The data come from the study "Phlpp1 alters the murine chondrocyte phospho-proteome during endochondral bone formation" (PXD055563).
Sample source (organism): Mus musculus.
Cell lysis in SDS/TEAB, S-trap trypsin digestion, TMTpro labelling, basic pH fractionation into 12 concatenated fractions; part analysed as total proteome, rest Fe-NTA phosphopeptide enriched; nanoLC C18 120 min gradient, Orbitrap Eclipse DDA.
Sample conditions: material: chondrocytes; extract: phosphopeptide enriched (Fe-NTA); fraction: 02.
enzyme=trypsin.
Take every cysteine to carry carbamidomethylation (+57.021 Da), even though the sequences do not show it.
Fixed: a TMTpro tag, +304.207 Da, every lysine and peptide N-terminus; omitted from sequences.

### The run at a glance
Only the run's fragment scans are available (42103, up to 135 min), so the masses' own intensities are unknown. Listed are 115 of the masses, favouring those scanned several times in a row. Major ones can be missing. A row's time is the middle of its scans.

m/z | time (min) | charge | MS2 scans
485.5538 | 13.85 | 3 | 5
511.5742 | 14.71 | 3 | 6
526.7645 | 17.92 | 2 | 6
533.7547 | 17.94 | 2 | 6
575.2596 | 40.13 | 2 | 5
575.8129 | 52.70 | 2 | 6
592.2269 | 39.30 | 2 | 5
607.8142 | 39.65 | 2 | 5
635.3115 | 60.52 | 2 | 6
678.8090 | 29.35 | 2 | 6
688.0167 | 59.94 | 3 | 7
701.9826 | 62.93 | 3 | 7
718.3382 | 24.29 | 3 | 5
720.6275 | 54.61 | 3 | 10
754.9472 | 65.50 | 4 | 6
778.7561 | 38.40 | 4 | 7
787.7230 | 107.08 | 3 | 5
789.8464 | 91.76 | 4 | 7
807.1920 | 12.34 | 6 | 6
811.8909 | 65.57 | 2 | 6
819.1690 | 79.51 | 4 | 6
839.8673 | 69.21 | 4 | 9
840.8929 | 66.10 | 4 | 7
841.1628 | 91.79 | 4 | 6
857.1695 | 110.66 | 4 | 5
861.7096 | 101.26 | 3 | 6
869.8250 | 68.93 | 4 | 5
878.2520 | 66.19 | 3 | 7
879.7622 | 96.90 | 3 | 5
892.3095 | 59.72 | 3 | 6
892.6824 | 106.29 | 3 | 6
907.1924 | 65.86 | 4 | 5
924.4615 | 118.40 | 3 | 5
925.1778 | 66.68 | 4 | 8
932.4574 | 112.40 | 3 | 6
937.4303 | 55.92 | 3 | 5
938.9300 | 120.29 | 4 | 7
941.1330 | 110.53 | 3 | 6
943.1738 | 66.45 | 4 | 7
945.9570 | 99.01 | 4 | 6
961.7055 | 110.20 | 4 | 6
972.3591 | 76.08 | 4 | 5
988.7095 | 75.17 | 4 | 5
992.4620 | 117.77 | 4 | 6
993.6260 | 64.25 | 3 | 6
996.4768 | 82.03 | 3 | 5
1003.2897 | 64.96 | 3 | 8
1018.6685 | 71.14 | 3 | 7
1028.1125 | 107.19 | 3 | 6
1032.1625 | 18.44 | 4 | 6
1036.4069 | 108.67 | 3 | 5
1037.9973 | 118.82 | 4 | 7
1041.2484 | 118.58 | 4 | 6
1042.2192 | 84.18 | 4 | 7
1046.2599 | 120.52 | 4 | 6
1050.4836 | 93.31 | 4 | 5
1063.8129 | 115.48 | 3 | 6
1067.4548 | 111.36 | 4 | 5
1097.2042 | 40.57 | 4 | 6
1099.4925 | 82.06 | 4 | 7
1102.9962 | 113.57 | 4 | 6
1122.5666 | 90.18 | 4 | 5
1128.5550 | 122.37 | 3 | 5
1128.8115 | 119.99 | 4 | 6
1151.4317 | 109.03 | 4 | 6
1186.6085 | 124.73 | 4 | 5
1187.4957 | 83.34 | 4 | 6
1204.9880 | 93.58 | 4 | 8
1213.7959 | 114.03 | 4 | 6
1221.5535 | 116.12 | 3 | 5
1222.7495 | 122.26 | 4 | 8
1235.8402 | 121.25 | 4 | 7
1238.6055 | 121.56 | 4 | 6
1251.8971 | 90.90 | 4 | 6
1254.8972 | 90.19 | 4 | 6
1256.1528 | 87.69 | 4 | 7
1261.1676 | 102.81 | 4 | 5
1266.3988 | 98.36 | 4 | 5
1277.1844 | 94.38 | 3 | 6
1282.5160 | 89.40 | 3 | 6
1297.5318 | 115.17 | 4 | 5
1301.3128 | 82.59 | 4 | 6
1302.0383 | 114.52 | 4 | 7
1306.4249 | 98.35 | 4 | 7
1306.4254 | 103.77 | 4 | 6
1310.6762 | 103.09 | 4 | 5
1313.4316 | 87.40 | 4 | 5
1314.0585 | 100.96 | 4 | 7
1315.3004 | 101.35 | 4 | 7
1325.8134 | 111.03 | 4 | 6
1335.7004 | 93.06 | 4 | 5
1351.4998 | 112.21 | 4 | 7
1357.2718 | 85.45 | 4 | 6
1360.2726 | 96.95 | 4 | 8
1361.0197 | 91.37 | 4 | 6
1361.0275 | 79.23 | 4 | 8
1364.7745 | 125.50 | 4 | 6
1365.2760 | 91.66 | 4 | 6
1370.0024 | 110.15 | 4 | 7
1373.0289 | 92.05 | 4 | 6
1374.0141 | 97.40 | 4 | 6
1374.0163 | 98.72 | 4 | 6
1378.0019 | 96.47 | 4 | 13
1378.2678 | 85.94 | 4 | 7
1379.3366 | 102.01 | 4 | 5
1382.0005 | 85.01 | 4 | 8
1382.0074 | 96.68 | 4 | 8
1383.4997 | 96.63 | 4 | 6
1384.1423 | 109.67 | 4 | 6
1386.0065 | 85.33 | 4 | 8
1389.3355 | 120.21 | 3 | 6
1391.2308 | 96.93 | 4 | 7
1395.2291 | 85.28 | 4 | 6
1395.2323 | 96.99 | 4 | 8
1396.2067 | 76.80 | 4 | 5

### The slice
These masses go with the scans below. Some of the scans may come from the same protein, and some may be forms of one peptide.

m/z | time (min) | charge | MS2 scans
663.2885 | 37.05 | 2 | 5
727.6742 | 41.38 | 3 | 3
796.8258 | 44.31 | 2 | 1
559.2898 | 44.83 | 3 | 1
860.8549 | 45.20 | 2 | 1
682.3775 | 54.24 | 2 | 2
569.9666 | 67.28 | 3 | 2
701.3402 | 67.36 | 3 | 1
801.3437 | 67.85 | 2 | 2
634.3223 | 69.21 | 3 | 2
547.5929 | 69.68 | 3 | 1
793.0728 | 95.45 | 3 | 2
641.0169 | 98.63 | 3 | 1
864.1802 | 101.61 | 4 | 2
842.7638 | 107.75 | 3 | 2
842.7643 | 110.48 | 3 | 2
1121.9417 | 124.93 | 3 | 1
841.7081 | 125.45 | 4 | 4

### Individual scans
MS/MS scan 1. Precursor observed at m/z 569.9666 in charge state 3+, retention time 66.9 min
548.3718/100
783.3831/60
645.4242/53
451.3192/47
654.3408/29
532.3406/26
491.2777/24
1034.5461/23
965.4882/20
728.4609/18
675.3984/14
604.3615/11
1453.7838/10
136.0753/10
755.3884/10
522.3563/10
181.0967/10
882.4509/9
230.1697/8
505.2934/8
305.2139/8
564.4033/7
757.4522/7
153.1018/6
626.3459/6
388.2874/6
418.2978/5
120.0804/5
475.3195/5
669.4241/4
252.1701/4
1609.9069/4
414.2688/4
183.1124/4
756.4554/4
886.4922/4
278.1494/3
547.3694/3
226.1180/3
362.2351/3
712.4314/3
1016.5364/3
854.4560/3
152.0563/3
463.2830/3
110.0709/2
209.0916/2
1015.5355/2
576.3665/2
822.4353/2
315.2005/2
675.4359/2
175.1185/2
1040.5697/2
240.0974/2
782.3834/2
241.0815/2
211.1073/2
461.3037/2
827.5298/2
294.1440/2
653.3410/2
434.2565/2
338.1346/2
Peak identities: 451.3192 -> y1, 548.3718 -> y2, 645.4242 -> y3, 362.2351 -> b1, 491.2777 -> b2, 654.3408 -> b3, 783.3831 -> b4, 882.4509 -> b5, 728.4609 -> y4-H3PO4, 827.5298 -> y5-H3PO4, 414.2688 -> y5-H3PO4++, 965.4882 -> b6-H3PO4, 463.2830 -> a2, 626.3459 -> a3, 755.3884 -> a4, 854.4560 -> a5, 136.0753 -> Imm-Y, 305.2139 -> intact tag
Best hit: GEYEVT(ph)PPK [almost certain]

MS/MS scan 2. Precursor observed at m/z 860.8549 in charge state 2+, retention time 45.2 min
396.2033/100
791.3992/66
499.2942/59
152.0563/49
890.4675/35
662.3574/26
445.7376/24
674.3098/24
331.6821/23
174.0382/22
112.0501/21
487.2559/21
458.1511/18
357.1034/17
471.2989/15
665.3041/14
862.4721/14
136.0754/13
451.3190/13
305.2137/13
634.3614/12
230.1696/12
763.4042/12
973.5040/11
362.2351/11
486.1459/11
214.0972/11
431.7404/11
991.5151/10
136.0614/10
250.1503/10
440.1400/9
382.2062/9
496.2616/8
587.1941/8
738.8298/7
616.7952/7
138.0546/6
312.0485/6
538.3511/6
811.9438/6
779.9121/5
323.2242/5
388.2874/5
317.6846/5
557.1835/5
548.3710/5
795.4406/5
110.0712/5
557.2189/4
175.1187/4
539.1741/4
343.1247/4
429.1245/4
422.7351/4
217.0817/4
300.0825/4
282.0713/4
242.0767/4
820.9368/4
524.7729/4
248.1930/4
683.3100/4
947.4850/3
Peak identities: 362.2351 -> b1, 499.2942 -> b2, 662.3574 -> b3, 791.3992 -> b4, 890.4675 -> b5, 991.5151 -> b6, 496.2616 -> b6++, 524.7729 -> b7++, 973.5040 -> b6-H2O, 487.2559 -> b6-H2O++, 616.7952 -> b9-H3PO4++, 674.3098 -> b10-H3PO4++, 738.8298 -> b11-H3PO4++, 471.2989 -> a2, 634.3614 -> a3, 763.4042 -> a4, 862.4721 -> a5, 110.0712 -> Imm-H, 136.0754 -> Imm-Y, 305.2137 -> intact tag
Best hit: GHYEVTGS(ph)DDEAG [almost certain]

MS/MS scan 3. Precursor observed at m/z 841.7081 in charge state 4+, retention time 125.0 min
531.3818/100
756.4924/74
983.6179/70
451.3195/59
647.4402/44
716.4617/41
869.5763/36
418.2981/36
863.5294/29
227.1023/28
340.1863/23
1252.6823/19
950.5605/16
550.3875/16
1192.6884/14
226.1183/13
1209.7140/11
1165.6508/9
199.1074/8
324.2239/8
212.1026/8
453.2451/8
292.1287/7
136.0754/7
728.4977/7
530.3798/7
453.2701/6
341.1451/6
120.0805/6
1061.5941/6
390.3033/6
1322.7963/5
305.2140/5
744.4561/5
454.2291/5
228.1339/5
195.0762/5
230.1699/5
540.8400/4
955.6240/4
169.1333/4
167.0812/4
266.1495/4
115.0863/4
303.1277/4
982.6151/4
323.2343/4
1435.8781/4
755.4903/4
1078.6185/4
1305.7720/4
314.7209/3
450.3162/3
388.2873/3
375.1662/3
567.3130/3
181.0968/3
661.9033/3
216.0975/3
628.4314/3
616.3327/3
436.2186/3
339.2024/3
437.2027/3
Peak identities: 451.3195 -> y1, 550.3875 -> y2, 647.4402 -> y3, 324.2239 -> y3++, 418.2981 -> b1, 531.3818 -> b2, 628.4314 -> b3, 756.4924 -> b4, 869.5763 -> b5, 983.6179 -> b6, 1209.7140 -> b8, 1322.7963 -> b9, 1435.8781 -> b10, 716.4617 -> y4-H3PO4, 863.5294 -> y5-H3PO4, 950.5605 -> y6-H3PO4, 1078.6185 -> y7-H3PO4, 1165.6508 -> y8-H3PO4, 1252.6823 -> y9-H3PO4, 1192.6884 -> b8-NH3, 1305.7720 -> b9-NH3, 390.3033 -> a1, 728.4977 -> a4, 955.6240 -> a6, 199.1074 -> internal-PE-CO, 212.1026 -> internal-NP, 216.0975 -> internal-SQ, 226.1183 -> internal-PQ, 227.1023 -> internal-PE, 228.1339 -> internal-IN, 292.1287 -> internal-YQ, 303.1277 -> internal-SSQ, 339.2024 -> internal-LPQ, 340.1863 -> internal-PEL, 341.1451 -> internal-NPE, 453.2451 -> internal-PQIN, 453.2701 -> internal-PELL, 454.2291 -> internal-INPE, 616.3327 -> internal-PELLY, 120.0805 -> Imm-F, 136.0754 -> Imm-Y, 305.2140 -> intact tag
Best hit: ILPQINPELLYQTSVSSQSFS(ph)PVK [almost certain]

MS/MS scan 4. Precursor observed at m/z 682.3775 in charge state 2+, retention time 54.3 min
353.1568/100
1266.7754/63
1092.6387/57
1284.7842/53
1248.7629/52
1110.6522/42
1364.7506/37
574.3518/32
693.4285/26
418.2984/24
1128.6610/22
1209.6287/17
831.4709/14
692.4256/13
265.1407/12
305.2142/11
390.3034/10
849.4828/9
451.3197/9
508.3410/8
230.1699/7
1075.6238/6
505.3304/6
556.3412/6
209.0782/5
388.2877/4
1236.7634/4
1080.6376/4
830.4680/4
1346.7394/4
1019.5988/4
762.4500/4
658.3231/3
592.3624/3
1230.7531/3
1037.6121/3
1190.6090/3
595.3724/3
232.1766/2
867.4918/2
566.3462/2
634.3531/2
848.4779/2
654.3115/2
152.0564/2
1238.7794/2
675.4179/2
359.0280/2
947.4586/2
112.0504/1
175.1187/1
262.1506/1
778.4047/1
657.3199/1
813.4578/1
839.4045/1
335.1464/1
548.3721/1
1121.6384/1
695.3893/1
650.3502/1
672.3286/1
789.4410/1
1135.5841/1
Peak identities: 451.3197 -> y1, 508.3410 -> y2, 595.3724 -> y3, 692.4256 -> y4, 418.2984 -> b1, 505.3304 -> b2, 672.3286 -> b3, 848.4779 -> y6-H3PO4, 574.3518 -> b3-H3PO4, 654.3115 -> b3-H2O, 390.3034 -> a1, 305.2142 -> intact tag
Best hit: ISS(ph)PSGK [almost certain]

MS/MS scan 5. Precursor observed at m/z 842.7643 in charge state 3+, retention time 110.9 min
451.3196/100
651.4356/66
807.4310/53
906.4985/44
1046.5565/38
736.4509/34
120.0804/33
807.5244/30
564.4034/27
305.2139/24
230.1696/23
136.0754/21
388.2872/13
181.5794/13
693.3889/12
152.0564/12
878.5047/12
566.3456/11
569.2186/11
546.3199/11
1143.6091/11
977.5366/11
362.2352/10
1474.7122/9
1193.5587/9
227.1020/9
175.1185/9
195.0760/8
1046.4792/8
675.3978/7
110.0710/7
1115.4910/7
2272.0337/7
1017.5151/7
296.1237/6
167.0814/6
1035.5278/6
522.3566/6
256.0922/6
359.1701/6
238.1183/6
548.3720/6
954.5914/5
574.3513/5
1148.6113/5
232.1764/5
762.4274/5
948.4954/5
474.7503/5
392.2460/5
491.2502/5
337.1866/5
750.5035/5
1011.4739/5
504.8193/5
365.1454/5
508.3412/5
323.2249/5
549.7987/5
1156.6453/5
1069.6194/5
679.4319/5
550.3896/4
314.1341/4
Peak identities: 451.3196 -> y1, 564.4034 -> y2, 651.4356 -> y3, 750.5035 -> y4, 807.5244 -> y5, 954.5914 -> y6, 1069.6194 -> y7, 1156.6453 -> y8, 362.2352 -> b1, 546.3199 -> b3, 693.3889 -> b4, 807.4310 -> b5, 906.4985 -> b6, 977.5366 -> b7, 1046.5565 -> b8-H3PO4, 1143.6091 -> b9-H3PO4, 1474.7122 -> b12-H3PO4, 878.5047 -> a6, 227.1020 -> internal-PE, 296.1237 -> internal-PES-H2O, 314.1341 -> internal-PES, 120.0804 -> Imm-F, 305.2139 -> intact tag
Best hit: GPSFNVAS(ph)PESDFGVSLK [almost certain]

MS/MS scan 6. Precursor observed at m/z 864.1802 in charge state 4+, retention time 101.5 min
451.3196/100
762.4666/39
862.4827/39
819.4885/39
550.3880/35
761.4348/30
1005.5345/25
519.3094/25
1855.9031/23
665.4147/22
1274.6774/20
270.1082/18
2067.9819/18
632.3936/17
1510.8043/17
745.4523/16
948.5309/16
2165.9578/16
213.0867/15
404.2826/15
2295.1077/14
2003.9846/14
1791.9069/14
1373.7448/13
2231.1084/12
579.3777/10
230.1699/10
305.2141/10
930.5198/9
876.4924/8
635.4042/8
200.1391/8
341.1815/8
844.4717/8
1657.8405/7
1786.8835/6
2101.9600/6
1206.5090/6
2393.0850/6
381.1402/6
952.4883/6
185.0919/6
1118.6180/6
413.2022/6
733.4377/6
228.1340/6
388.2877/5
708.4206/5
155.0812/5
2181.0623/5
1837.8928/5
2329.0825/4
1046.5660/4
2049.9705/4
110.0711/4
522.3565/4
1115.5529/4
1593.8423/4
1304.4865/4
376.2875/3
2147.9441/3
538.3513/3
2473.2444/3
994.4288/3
Peak identities: 451.3196 -> y1, 550.3880 -> y2, 665.4147 -> y3, 762.4666 -> y4, 819.4885 -> y5, 948.5309 -> y6, 404.2826 -> b1, 519.3094 -> b2, 632.3936 -> b3, 761.4348 -> b4, 862.4827 -> b5, 1046.5660 -> b7, 1274.6774 -> b9, 1373.7448 -> b10, 1510.8043 -> b11, 1657.8405 -> b12, 1786.8835 -> b13, 2165.9578 -> b16, 2393.0850 -> b18, 930.5198 -> y6-H2O, 844.4717 -> b5-H2O, 1593.8423 -> b12-CH4SO, 1855.9031 -> b14-H3PO4, 2067.9819 -> b16-H3PO4, 2101.9600 -> b16-CH4SO, 2147.9441 -> b16-H2O, 2181.0623 -> b17-H3PO4, 2295.1077 -> b18-H3PO4, 2329.0825 -> b18-CH4SO, 376.2875 -> a1, 733.4377 -> a4, 155.0812 -> internal-GP, 185.0919 -> internal-PS, 200.1391 -> internal-IN-CO, 213.0867 -> internal-PD, 228.1340 -> internal-IN, 270.1082 -> internal-GPD, 413.2022 -> internal-PSLD, 110.0711 -> Imm-H, 305.2141 -> intact tag
Best hit: VDLETPSLDVHM(ox)ES(ph)PDINIEGPDVK [almost certain]

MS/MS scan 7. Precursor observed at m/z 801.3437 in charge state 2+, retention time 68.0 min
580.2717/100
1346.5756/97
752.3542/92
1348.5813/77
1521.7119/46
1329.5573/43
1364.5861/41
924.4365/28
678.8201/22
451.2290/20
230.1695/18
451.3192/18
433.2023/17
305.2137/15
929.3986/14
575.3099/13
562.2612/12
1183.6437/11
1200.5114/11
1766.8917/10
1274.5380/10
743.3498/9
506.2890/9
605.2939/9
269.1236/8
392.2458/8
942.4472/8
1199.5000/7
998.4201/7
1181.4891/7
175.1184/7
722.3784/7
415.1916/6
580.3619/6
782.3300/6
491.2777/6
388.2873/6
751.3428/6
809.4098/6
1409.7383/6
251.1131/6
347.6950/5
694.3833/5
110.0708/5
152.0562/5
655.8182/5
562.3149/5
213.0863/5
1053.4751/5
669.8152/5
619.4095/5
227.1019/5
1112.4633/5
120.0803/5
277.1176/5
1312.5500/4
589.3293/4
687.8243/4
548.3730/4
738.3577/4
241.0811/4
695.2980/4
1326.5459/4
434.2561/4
Peak identities: 451.2290 -> y3, 580.2717 -> y4, 695.2980 -> y5, 782.3300 -> y6, 929.3986 -> y7, 392.2458 -> b1, 506.2890 -> b2, 277.1176 -> y2-H2O, 562.2612 -> y4-H2O, 998.4201 -> y8-H3PO4, 1112.4633 -> y9-H3PO4, 575.3099 -> b3-H3PO4, 722.3784 -> b4-H3PO4, 809.4098 -> b5-H3PO4, 924.4365 -> b6-H3PO4, 1053.4751 -> b7-H3PO4, 605.2939 -> b8-H3PO4++, 669.8152 -> b9-H3PO4++, 752.3542 -> parent-H3PO4++, 415.1916 -> internal-ERE, 120.0803 -> Imm-F, 305.2137 -> intact tag
Best hit: SNS(ph)FSDEREF [almost certain]

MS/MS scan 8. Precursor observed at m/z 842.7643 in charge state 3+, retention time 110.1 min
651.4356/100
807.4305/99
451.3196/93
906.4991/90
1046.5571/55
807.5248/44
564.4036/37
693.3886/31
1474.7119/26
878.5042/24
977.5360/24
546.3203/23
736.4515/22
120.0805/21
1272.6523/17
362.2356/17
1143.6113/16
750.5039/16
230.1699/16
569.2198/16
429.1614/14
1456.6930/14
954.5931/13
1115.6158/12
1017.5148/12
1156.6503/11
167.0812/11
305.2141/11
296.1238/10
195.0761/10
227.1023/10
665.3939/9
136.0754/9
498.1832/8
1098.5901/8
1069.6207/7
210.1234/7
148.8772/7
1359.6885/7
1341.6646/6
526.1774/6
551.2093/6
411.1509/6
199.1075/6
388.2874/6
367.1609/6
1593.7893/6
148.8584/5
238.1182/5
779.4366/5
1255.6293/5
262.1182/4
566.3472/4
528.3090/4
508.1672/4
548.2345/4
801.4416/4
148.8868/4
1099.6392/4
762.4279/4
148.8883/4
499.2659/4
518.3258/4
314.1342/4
Same precursor as scan 5. The peaks in common include that scan's y1, y2, y3, y4, y5, y6, y7 and y8.
Peak identities: 451.3196 -> y1, 564.4036 -> y2, 651.4356 -> y3, 750.5039 -> y4, 807.5248 -> y5, 954.5931 -> y6, 1069.6207 -> y7, 1156.6503 -> y8, 362.2356 -> b1, 546.3203 -> b3, 693.3886 -> b4, 807.4305 -> b5, 906.4991 -> b6, 977.5360 -> b7, 528.3090 -> b3-H2O, 1046.5571 -> b8-H3PO4, 1143.6113 -> b9-H3PO4, 1272.6523 -> b10-H3PO4, 1359.6885 -> b11-H3PO4, 1474.7119 -> b12-H3PO4, 518.3258 -> a3, 665.3939 -> a4, 779.4366 -> a5, 878.5042 -> a6, 199.1075 -> internal-PE-CO, 227.1023 -> internal-PE, 262.1182 -> internal-FN, 296.1238 -> internal-PES-H2O, 314.1342 -> internal-PES, 429.1614 -> internal-PESD, 120.0805 -> Imm-F, 305.2141 -> intact tag
Best hit: GPSFNVAS(ph)PESDFGVSLK [almost certain]

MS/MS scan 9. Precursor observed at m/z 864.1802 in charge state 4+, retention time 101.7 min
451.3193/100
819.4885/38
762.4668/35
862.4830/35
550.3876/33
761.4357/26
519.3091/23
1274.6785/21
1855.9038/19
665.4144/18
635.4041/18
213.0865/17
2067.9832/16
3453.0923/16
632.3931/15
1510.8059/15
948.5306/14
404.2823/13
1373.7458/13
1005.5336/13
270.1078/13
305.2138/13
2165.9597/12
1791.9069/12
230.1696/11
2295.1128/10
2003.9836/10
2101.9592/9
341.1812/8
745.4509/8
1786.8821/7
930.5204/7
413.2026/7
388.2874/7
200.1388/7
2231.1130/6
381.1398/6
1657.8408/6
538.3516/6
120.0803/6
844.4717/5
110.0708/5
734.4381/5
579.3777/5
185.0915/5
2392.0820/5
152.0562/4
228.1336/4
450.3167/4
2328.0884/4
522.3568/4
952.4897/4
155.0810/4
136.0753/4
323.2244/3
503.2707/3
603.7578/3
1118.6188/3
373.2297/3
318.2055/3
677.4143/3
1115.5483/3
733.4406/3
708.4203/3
The same precursor as scan 6 and at about the same time. Recurring here: that scan's b13, b16, y1, y2, y3, y4, y5 and y6.
Peak identities: 451.3193 -> y1, 550.3876 -> y2, 665.4144 -> y3, 762.4668 -> y4, 819.4885 -> y5, 948.5306 -> y6, 404.2823 -> b1, 519.3091 -> b2, 632.3931 -> b3, 761.4357 -> b4, 862.4830 -> b5, 1274.6785 -> b9, 1373.7458 -> b10, 1510.8059 -> b11, 1657.8408 -> b12, 1786.8821 -> b13, 2165.9597 -> b16, 930.5204 -> y6-H2O, 844.4717 -> b5-H2O, 1855.9038 -> b14-H3PO4, 2067.9832 -> b16-H3PO4, 2101.9592 -> b16-CH4SO, 2295.1128 -> b18-H3PO4, 733.4406 -> a4, 155.0810 -> internal-GP, 185.0915 -> internal-PS, 200.1388 -> internal-IN-CO, 213.0865 -> internal-PD, 228.1336 -> internal-IN, 270.1078 -> internal-GPD, 413.2026 -> internal-PSLD, 110.0708 -> Imm-H, 305.2138 -> intact tag
Best hit: VDLETPSLDVHM(ox)ES(ph)PDINIEGPDVK [almost certain]

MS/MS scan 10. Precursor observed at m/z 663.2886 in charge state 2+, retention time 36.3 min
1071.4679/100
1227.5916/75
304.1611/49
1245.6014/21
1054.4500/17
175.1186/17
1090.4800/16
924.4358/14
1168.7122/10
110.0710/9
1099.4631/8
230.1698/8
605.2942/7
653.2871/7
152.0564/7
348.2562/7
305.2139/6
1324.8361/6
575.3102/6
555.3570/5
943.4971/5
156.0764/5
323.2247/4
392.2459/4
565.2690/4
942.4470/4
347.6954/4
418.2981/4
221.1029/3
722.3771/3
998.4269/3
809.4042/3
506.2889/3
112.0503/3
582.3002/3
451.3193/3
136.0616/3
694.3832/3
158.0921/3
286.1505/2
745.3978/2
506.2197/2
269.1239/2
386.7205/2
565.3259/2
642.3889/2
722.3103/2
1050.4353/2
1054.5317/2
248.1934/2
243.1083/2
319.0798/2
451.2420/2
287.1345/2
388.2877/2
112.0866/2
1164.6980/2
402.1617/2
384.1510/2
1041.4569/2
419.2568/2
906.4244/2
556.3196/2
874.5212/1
Compared with scan 7, this peptide measures about 276.11 Da lighter. Shared peaks include that scan's b1 and b2. Shifted by that mass: that scan's y3 to 175.1186 (y1 here), y4 to 304.1611 (y2 here), y6 to 506.2197 (y4 here), y7 to 653.2871 (y5 here).
Peak identities: 175.1186 -> y1, 304.1611 -> y2, 506.2197 -> y4, 653.2871 -> y5, 392.2459 -> b1, 506.2889 -> b2, 158.0921 -> y1-NH3, 286.1505 -> y2-H2O, 287.1345 -> y2-NH3, 402.1617 -> y3-NH3, 722.3103 -> y6-H3PO4, 575.3102 -> b3-H3PO4, 722.3771 -> b4-H3PO4, 809.4042 -> b5-H3PO4, 924.4358 -> b6-H3PO4, 112.0866 -> Imm-R-NH3, 305.2139 -> intact tag
Best hit: SNS(ph)FSDER [almost certain]

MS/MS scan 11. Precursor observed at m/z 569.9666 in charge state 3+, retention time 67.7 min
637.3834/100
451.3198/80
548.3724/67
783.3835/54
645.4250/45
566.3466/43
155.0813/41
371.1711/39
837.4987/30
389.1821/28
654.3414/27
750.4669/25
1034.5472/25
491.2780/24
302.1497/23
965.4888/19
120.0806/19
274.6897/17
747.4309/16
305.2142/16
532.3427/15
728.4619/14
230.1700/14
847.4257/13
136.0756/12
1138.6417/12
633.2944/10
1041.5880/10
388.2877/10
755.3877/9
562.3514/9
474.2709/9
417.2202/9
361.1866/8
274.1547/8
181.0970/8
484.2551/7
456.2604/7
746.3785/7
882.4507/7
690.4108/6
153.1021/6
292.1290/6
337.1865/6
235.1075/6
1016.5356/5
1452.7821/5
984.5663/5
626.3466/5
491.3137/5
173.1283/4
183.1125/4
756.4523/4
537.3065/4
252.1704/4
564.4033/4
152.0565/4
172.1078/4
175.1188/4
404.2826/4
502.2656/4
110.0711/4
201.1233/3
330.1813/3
The same precursor as scan 1. Recurring here: that scan's b2, b3, b4, b5, y1, y2 and y3.
Peak identities: 451.3198 -> y1, 548.3724 -> y2, 274.6897 -> y2++, 645.4250 -> y3, 491.2780 -> b2, 654.3414 -> b3, 783.3835 -> b4, 882.4507 -> b5, 728.4619 -> y4-H3PO4, 965.4888 -> b6-H3PO4, 626.3466 -> a3, 755.3877 -> a4, 537.3065 -> parent-H3PO4+++, 136.0756 -> Imm-Y, 305.2142 -> intact tag
Best hit: GEYEVT(ph)PPK [almost certain]

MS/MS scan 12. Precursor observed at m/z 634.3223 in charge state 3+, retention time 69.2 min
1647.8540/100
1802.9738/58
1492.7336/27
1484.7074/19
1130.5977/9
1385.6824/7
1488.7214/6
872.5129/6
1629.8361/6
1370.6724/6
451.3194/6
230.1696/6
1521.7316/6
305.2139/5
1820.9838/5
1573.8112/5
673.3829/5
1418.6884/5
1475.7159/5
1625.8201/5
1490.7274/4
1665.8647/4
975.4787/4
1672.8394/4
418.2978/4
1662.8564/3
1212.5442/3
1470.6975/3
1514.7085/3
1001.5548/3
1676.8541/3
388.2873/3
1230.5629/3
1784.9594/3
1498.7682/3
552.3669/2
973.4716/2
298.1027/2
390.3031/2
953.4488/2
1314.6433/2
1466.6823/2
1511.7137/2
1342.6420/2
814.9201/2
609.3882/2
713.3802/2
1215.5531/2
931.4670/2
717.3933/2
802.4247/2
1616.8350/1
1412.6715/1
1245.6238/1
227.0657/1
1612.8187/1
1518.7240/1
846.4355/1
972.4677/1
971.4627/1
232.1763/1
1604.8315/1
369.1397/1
Peak identities: no ion series assigned
Best hit: none found

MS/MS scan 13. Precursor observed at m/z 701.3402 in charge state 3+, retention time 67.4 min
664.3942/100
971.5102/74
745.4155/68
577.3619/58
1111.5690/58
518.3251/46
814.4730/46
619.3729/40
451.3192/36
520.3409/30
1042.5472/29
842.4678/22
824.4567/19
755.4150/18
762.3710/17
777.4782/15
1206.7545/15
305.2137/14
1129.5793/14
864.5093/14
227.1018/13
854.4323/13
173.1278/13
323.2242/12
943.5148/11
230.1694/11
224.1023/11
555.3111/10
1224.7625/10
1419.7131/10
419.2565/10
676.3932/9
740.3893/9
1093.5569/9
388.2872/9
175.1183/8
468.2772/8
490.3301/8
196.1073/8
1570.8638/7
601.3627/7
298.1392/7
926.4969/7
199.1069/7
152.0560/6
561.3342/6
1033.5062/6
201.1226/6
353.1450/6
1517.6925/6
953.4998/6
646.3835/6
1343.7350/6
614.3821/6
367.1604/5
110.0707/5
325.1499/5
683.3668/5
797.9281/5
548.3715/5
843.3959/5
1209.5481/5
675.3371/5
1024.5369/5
Peak identities: 451.3192 -> y1, 675.3371 -> y3, 762.3710 -> y4, 419.2565 -> b2, 518.3251 -> b3, 619.3729 -> b4, 676.3932 -> b5, 843.3959 -> b6, 520.3409 -> y2-H3PO4, 577.3619 -> y3-H3PO4, 664.3942 -> y4-H3PO4, 777.4782 -> y5-H3PO4, 864.5093 -> y6-H3PO4, 468.2772 -> y7-H3PO4++, 601.3627 -> b4-H2O, 745.4155 -> b6-H3PO4, 842.4678 -> b7-H3PO4, 971.5102 -> b8-H3PO4, 1042.5472 -> b9-H3PO4, 1129.5793 -> b10-H3PO4, 1209.5481 -> b10-H2O, 490.3301 -> a3, 173.1278 -> internal-VT-CO, 199.1069 -> internal-PE-CO, 201.1226 -> internal-VT, 227.1018 -> internal-PE, 298.1392 -> internal-PEA, 305.2137 -> intact tag
Best hit: GGVTGS(ph)PEASISGS(ph)K [almost certain]

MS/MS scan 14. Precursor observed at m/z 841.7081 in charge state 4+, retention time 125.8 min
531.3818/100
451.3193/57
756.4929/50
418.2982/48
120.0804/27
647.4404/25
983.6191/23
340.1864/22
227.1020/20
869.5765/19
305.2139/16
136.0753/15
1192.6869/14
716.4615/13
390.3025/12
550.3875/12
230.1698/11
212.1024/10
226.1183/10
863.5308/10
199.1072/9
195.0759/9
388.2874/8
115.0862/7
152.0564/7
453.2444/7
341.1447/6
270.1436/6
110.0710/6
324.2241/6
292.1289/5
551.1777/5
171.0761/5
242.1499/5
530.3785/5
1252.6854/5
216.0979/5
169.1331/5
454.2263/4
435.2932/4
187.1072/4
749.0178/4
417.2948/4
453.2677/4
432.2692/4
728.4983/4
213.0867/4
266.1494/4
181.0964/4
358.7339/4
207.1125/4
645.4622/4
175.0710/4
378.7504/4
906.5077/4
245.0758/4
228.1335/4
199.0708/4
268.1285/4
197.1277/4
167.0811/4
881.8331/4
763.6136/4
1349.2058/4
Same precursor as scan 3. Shared peaks include that scan's b2, b4, b5, b6, y1, y2, y3 and y3++.
Peak identities: 451.3193 -> y1, 550.3875 -> y2, 647.4404 -> y3, 324.2241 -> y3++, 418.2982 -> b1, 531.3818 -> b2, 756.4929 -> b4, 869.5765 -> b5, 983.6191 -> b6, 716.4615 -> y4-H3PO4, 358.7339 -> y4-H3PO4++, 863.5308 -> y5-H3PO4, 432.2692 -> y5-H3PO4++, 1252.6854 -> y9-H3PO4, 1192.6869 -> b8-NH3, 390.3025 -> a1, 728.4983 -> a4, 169.1331 -> internal-PV-CO, 175.0710 -> internal-SS, 187.1072 -> internal-SV, 197.1277 -> internal-PV, 199.1072 -> internal-PE-CO, 212.1024 -> internal-NP, 216.0979 -> internal-SQ, 226.1183 -> internal-PQ, 227.1020 -> internal-PE, 228.1335 -> internal-IN, 242.1499 -> internal-QI, 292.1289 -> internal-YQ, 340.1864 -> internal-PEL, 341.1447 -> internal-NPE, 453.2444 -> internal-PQIN, 453.2677 -> internal-PELL, 454.2263 -> internal-INPE, 120.0804 -> Imm-F, 136.0753 -> Imm-Y, 305.2139 -> intact tag
Best hit: ILPQINPELLYQTSVSSQSFS(ph)PVK [highly likely]

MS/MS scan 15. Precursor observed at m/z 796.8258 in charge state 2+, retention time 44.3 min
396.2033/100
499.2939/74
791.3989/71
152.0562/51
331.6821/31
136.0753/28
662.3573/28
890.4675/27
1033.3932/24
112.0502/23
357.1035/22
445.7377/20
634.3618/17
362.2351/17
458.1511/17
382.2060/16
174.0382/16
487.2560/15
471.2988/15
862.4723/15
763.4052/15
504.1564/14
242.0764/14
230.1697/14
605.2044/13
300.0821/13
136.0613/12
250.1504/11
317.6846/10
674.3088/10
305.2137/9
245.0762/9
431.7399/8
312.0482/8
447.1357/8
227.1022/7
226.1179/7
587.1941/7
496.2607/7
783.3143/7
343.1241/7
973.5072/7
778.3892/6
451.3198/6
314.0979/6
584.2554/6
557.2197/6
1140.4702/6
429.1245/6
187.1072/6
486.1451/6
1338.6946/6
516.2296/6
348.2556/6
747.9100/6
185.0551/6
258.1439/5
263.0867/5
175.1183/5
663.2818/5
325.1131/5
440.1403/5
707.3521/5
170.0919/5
Compared with scan 2, this peptide measures about 128.06 Da lighter. Recurring here: that scan's b1, b2, b3, b4, b5 and b6++.
Peak identities: 263.0867 -> y2, 362.2351 -> b1, 499.2939 -> b2, 662.3573 -> b3, 791.3989 -> b4, 890.4675 -> b5, 445.7377 -> b5++, 496.2607 -> b6++, 245.0762 -> y2-H2O, 447.1357 -> y4-H3PO4, 504.1564 -> y5-H3PO4, 605.2044 -> y6-H3PO4, 973.5072 -> b6-H2O, 487.2560 -> b6-H2O++, 674.3088 -> b10-H3PO4++, 471.2988 -> a2, 634.3618 -> a3, 763.4052 -> a4, 862.4723 -> a5, 258.1439 -> internal-VTG, 136.0753 -> Imm-Y, 305.2137 -> intact tag
Best hit: GHYEVTGS(ph)DDE [highly likely]; alternatively GHYEVT(ph)GSDDE [less likely]
Localization is not certain.

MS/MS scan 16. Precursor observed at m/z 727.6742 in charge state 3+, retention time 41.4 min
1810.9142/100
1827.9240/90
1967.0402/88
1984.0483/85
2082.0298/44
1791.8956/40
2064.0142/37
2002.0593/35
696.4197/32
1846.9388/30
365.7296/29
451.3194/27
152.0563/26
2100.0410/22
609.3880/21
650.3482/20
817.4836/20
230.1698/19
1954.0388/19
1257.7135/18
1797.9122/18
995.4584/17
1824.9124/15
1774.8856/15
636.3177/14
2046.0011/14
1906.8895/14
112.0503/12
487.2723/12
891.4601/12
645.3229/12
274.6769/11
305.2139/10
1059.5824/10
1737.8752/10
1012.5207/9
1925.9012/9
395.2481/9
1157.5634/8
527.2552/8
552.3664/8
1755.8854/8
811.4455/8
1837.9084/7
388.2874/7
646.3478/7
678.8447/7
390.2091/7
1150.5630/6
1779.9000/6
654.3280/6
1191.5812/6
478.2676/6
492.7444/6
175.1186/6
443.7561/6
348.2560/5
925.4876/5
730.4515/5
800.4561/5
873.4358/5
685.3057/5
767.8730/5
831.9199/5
Peak identities: 451.3194 -> y1, 552.3664 -> y2, 609.3880 -> y3, 696.4197 -> y4, 811.4455 -> y5, 925.4876 -> y6, 1012.5207 -> y7, 274.6769 -> b2++, 730.4515 -> b4-H3PO4, 365.7296 -> b4-H3PO4++, 817.4836 -> b5-H3PO4, 492.7444 -> b6-H3PO4++, 305.2139 -> intact tag
Best hit: SRLS(ph)SS(ph)SSNDSGTK [more likely than not]; alternatively SRLS(ph)S(ph)SSSNDSGTK [less likely]; alternatively S(ph)RLSSS(ph)SSNDSGTK [less likely]
Localization is not certain.

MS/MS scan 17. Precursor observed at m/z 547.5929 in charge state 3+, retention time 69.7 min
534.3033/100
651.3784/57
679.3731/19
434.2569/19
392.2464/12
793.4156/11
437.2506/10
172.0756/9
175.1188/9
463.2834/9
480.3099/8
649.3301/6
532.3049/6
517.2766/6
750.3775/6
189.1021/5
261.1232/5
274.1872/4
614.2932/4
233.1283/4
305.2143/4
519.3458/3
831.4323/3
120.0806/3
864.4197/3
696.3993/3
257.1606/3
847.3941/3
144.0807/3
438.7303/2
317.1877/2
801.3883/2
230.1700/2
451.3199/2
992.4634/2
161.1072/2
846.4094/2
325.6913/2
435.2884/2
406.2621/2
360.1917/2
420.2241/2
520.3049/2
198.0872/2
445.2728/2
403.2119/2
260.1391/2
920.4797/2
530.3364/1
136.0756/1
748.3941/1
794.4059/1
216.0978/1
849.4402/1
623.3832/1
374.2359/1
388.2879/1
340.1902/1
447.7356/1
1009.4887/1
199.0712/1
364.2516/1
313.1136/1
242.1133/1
Peak identities: 175.1188 -> y1, 274.1872 -> y2, 437.2506 -> y3, 534.3033 -> y4, 649.3301 -> y5, 750.3775 -> y6, 864.4197 -> y7, 392.2464 -> b1, 463.2834 -> b2, 257.1606 -> y2-NH3, 420.2241 -> y3-NH3, 517.2766 -> y4-NH3, 846.4094 -> y7-H2O, 847.3941 -> y7-NH3, 445.2728 -> b2-H2O, 532.3049 -> b3-H3PO4, 679.3731 -> b4-H3PO4, 793.4156 -> b5-H3PO4, 1009.4887 -> b7-H3PO4, 364.2516 -> a1, 435.2884 -> a2, 198.0872 -> internal-NT-H2O, 216.0978 -> internal-NT, 233.1283 -> internal-PY-CO, 261.1232 -> internal-PY, 360.1917 -> internal-PYV, 120.0806 -> Imm-F, 136.0756 -> Imm-Y, 305.2143 -> intact tag
Best hit: SAS(ph)FNTDPYVR [almost certain]

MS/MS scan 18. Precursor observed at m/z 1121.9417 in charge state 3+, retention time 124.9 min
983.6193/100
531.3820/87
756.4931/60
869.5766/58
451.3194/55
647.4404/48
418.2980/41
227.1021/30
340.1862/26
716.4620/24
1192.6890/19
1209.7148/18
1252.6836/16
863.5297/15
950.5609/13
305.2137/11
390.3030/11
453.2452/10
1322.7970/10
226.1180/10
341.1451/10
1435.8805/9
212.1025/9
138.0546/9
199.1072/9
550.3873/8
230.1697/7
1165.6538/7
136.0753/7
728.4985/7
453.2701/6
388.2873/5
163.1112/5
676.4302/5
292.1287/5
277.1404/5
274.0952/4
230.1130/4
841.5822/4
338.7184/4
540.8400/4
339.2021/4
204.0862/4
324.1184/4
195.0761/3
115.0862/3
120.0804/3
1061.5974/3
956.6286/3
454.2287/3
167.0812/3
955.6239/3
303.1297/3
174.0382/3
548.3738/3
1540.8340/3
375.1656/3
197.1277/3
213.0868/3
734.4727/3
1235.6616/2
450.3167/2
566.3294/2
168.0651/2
The same neutral mass as scan 3, in a different charge state and at about the same time. Shared peaks include scan 3's b5, b6, b8, b9, b10, y1, y2 and y3.
Peak identities: 451.3194 -> y1, 550.3873 -> y2, 647.4404 -> y3, 418.2980 -> b1, 531.3820 -> b2, 756.4931 -> b4, 869.5766 -> b5, 983.6193 -> b6, 1209.7148 -> b8, 1322.7970 -> b9, 1435.8805 -> b10, 716.4620 -> y4-H3PO4, 863.5297 -> y5-H3PO4, 950.5609 -> y6-H3PO4, 1165.6538 -> y8-H3PO4, 1252.6836 -> y9-H3PO4, 1192.6890 -> b8-NH3, 390.3030 -> a1, 728.4985 -> a4, 841.5822 -> a5, 955.6239 -> a6, 197.1277 -> internal-PV, 199.1072 -> internal-PE-CO, 212.1025 -> internal-NP, 226.1180 -> internal-PQ, 227.1021 -> internal-PE, 230.1130 -> internal-QT, 292.1287 -> internal-YQ, 303.1297 -> internal-SSQ, 339.2021 -> internal-LPQ, 340.1862 -> internal-PEL, 341.1451 -> internal-NPE, 453.2452 -> internal-PQIN, 453.2701 -> internal-PELL, 454.2287 -> internal-INPE, 120.0804 -> Imm-F, 136.0753 -> Imm-Y, 305.2137 -> intact tag, 956.6286 -> a6 M+1
Best hit: ILPQINPELLYQTSVSSQSFS(ph)PVK [almost certain]

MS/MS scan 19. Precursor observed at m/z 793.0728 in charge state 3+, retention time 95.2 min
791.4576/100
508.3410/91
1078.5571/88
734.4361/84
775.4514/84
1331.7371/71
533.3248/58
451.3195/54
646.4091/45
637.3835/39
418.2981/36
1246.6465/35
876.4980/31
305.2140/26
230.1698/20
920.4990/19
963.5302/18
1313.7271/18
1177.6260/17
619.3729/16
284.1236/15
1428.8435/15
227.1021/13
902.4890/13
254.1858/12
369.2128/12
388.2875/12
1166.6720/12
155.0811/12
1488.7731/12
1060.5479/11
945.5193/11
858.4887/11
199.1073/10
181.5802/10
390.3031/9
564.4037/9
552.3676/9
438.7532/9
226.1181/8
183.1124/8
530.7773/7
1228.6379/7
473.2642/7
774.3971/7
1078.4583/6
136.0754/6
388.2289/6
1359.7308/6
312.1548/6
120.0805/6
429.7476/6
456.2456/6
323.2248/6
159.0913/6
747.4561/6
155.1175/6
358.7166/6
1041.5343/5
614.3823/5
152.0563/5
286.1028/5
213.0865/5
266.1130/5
Peak identities: 451.3195 -> y1, 508.3410 -> y2, 637.3835 -> y3, 734.4361 -> y4, 791.4576 -> y5, 920.4990 -> y6, 418.2981 -> b1, 533.3248 -> b2, 646.4091 -> b3, 775.4514 -> b4, 876.4980 -> b5, 963.5302 -> b6, 1078.5571 -> b7, 1177.6260 -> b8, 619.3729 -> y3-H2O, 358.7166 -> y4-H2O++, 902.4890 -> y6-H2O, 858.4887 -> b5-H2O, 945.5193 -> b6-H2O, 1060.5479 -> b7-H2O, 1246.6465 -> b9-H3PO4, 1359.7308 -> b10-H3PO4, 1488.7731 -> b11-H3PO4, 390.3031 -> a1, 747.4561 -> a4, 155.0811 -> internal-GP, 199.1073 -> internal-PE-CO, 227.1021 -> internal-PE, 266.1130 -> internal-EGP-H2O, 284.1236 -> internal-EGP, 305.2140 -> intact tag
Best hit: LDIETSDVS(ph)LEGPEGK [almost certain]

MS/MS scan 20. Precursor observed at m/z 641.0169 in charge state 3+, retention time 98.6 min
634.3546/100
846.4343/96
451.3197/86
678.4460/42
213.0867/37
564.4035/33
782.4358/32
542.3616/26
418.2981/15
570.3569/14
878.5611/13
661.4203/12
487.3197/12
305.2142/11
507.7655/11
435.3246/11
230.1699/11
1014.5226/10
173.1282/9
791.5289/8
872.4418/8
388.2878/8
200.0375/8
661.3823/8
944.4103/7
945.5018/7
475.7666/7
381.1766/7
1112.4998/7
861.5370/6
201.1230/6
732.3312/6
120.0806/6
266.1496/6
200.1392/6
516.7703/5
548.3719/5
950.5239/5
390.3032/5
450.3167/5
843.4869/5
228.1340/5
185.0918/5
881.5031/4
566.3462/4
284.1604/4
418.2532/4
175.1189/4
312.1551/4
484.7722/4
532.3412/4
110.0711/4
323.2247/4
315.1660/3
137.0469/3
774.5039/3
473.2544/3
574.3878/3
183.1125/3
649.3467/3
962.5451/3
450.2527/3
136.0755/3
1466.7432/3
Peak identities: 451.3197 -> y1, 564.4035 -> y2, 678.4460 -> y3, 791.5289 -> y4, 878.5611 -> y5, 418.2981 -> b1, 732.3312 -> b3, 944.4103 -> b5, 661.4203 -> y3-NH3, 774.5039 -> y4-NH3, 861.5370 -> y5-NH3, 487.3197 -> b2-H3PO4, 634.3546 -> b3-H3PO4, 846.4343 -> b5-H3PO4, 945.5018 -> b6-H3PO4, 1112.4998 -> b7-H2O, 390.3032 -> a1, 173.1282 -> internal-SL-CO, 183.1125 -> internal-SL-H2O, 185.0918 -> internal-PD-CO, 200.1392 -> internal-LN-CO, 201.1230 -> internal-SL, 213.0867 -> internal-PD, 228.1340 -> internal-LN, 312.1551 -> internal-PDV, 315.1660 -> internal-SLN, 305.2142 -> intact tag
Best hit: IS(ph)M(ox)PDVSLNLK [almost certain]

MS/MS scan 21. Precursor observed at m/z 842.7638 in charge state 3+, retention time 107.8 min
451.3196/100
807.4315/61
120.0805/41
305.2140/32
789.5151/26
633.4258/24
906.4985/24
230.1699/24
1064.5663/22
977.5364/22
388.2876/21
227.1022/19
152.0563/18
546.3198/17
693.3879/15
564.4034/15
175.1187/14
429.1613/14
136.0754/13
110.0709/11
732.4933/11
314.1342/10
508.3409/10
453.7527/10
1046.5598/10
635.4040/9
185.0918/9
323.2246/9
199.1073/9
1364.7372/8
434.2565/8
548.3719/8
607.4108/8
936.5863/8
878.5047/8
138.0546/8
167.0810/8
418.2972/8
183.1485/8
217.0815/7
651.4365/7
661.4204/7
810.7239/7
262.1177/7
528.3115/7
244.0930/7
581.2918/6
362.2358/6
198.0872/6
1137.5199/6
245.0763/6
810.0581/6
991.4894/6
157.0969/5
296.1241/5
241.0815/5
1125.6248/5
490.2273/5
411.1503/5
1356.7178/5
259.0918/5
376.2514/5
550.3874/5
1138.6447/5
The same precursor as scan 5, but 3 min earlier. A modification may sit on another residue here, which would move the fragments between the two sites. Recurring here: scan 5's b1, b3, b4, b5, b6, b7, y1 and y2.
Peak identities: 451.3196 -> y1, 564.4034 -> y2, 362.2358 -> b1, 546.3198 -> b3, 693.3879 -> b4, 807.4315 -> b5, 906.4985 -> b6, 977.5364 -> b7, 1064.5663 -> b8, 633.4258 -> y3-H3PO4, 732.4933 -> y4-H3PO4, 789.5151 -> y5-H3PO4, 936.5863 -> y6-H3PO4, 1138.6447 -> y8-H3PO4, 1364.7372 -> y10-H3PO4, 528.3115 -> b3-H2O, 1046.5598 -> b8-H2O, 878.5047 -> a6, 157.0969 -> internal-GV, 167.0810 -> internal-PS-H2O, 185.0918 -> internal-PS, 199.1073 -> internal-PE-CO, 217.0815 -> internal-ES, 227.1022 -> internal-PE, 262.1177 -> internal-FN, 296.1241 -> internal-SPE-H2O, 314.1342 -> internal-SPE, 429.1613 -> internal-PESD, 120.0805 -> Imm-F, 305.2140 -> intact tag
Best hit: GPSFNVASPESDFGVS(ph)LK [almost certain]

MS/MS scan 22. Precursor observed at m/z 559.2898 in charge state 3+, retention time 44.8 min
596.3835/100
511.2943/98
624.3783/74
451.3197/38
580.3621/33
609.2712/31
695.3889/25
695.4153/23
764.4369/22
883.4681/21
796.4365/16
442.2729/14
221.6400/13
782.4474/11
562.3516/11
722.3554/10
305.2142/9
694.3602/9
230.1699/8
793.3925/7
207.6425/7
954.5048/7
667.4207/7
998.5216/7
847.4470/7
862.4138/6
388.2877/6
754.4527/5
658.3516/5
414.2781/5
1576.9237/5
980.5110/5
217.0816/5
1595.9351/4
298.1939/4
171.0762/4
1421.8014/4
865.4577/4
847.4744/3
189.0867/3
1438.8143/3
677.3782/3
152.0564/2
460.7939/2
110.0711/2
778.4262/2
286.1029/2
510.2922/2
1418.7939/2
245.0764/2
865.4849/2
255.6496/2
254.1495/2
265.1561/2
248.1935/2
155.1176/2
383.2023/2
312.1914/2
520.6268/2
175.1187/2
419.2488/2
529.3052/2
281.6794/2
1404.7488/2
Peak identities: 451.3197 -> y1, 580.3621 -> y2, 695.3889 -> y3, 796.4365 -> y4, 883.4681 -> y5, 954.5048 -> y6, 442.2729 -> b1, 221.6400 -> b1++, 609.2712 -> b2, 722.3554 -> b3, 793.3925 -> b4, 562.3516 -> y2-H2O, 281.6794 -> y2-H2O++, 677.3782 -> y3-H2O, 778.4262 -> y4-H2O, 865.4577 -> y5-H2O, 511.2943 -> b2-H3PO4, 624.3783 -> b3-H3PO4, 695.4153 -> b4-H3PO4, 782.4474 -> b5-H3PO4, 862.4138 -> b5-H2O, 998.5216 -> b7-H3PO4, 414.2781 -> a1, 694.3602 -> a3, 171.0762 -> internal-ST-H2O, 189.0867 -> internal-ST, 217.0816 -> internal-TD, 245.0764 -> internal-DE, 110.0711 -> Imm-H, 305.2142 -> intact tag
Best hit: HS(ph)LASTDEK [almost certain]

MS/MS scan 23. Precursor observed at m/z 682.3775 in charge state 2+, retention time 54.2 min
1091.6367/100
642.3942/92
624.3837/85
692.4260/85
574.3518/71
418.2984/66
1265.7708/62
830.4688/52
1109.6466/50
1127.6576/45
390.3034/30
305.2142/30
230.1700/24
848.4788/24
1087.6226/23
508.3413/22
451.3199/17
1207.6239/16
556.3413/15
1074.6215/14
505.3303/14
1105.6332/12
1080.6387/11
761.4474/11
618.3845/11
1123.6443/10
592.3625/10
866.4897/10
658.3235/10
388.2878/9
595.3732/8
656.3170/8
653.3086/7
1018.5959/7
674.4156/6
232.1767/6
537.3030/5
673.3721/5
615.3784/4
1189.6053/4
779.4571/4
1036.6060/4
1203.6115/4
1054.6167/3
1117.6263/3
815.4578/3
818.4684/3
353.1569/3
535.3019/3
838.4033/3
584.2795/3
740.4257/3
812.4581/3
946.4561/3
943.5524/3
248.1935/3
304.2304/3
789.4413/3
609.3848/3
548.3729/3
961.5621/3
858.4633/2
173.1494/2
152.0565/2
The same precursor as scan 4 and at about the same time. Recurring here: that scan's b1, b2, y1, y2, y3 and y4.
Peak identities: 451.3199 -> y1, 508.3413 -> y2, 595.3732 -> y3, 692.4260 -> y4, 946.4561 -> y6, 418.2984 -> b1, 505.3303 -> b2, 674.4156 -> y4-H2O, 761.4474 -> y5-H3PO4, 848.4788 -> y6-H3PO4, 574.3518 -> b3-H3PO4, 838.4033 -> b5-H2O, 815.4578 -> b6-H3PO4, 390.3034 -> a1, 673.3721 -> parent-H2O++, 305.2142 -> intact tag
Best hit: ISS(ph)PSGK [almost certain]

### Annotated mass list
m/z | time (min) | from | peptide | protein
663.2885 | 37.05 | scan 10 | SNS(ph)FSDER | Ahnak
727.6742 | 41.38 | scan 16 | SRLS(ph)SS(ph)SSNDSGTK (site uncertain) | Ahnak
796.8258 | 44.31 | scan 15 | GHYEVTGS(ph)DDE (site uncertain) | Ahnak
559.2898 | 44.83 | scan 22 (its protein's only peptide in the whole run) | HS(ph)LASTDEK | Lrp1 (rests on one peptide)
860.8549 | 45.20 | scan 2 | GHYEVTGS(ph)DDEAG | Ahnak
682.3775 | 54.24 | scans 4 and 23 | ISS(ph)PSGK | Ahnak
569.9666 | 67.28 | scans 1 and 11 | GEYEVT(ph)PPK | Ahnak
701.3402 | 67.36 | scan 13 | GGVTGS(ph)PEASISGS(ph)K | Ahnak
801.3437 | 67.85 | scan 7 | SNS(ph)FSDEREF | Ahnak
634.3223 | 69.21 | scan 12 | not assigned | -
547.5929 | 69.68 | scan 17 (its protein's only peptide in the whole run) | SAS(ph)FNTDPYVR | Ago2 (rests on one peptide)
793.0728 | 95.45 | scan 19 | LDIETSDVS(ph)LEGPEGK | Ahnak
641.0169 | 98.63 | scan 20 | IS(ph)M(ox)PDVSLNLK | Ahnak
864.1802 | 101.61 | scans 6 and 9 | VDLETPSLDVHM(ox)ES(ph)PDINIEGPDVK | Ahnak
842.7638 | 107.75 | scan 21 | GPSFNVASPESDFGVS(ph)LK | Ahnak
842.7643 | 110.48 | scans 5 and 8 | GPSFNVAS(ph)PESDFGVSLK | Ahnak
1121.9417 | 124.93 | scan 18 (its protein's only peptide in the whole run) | ILPQINPELLYQTSVSSQSFS(ph)PVK | Morc3 (rests on one peptide)
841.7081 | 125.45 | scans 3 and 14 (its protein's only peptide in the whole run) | ILPQINPELLYQTSVSSQSFS(ph)PVK | Morc3 (rests on one peptide)

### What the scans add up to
- Scans 1, 2, 4, 5, 6, 7, 8, 9, 10, 11, 13, 15, 16, 19, 20, 21 and 23: 12 peptides of AHNAK nucleoprotein (Ahnak, E9Q616). These scans cover residues 563-569, 714-722, 1161-1176, 1572-1582, 4727-4751, 5318-5335, 5499-5513, 5553-5562, 5600-5612 and 5626-5639 of its 5656 residues.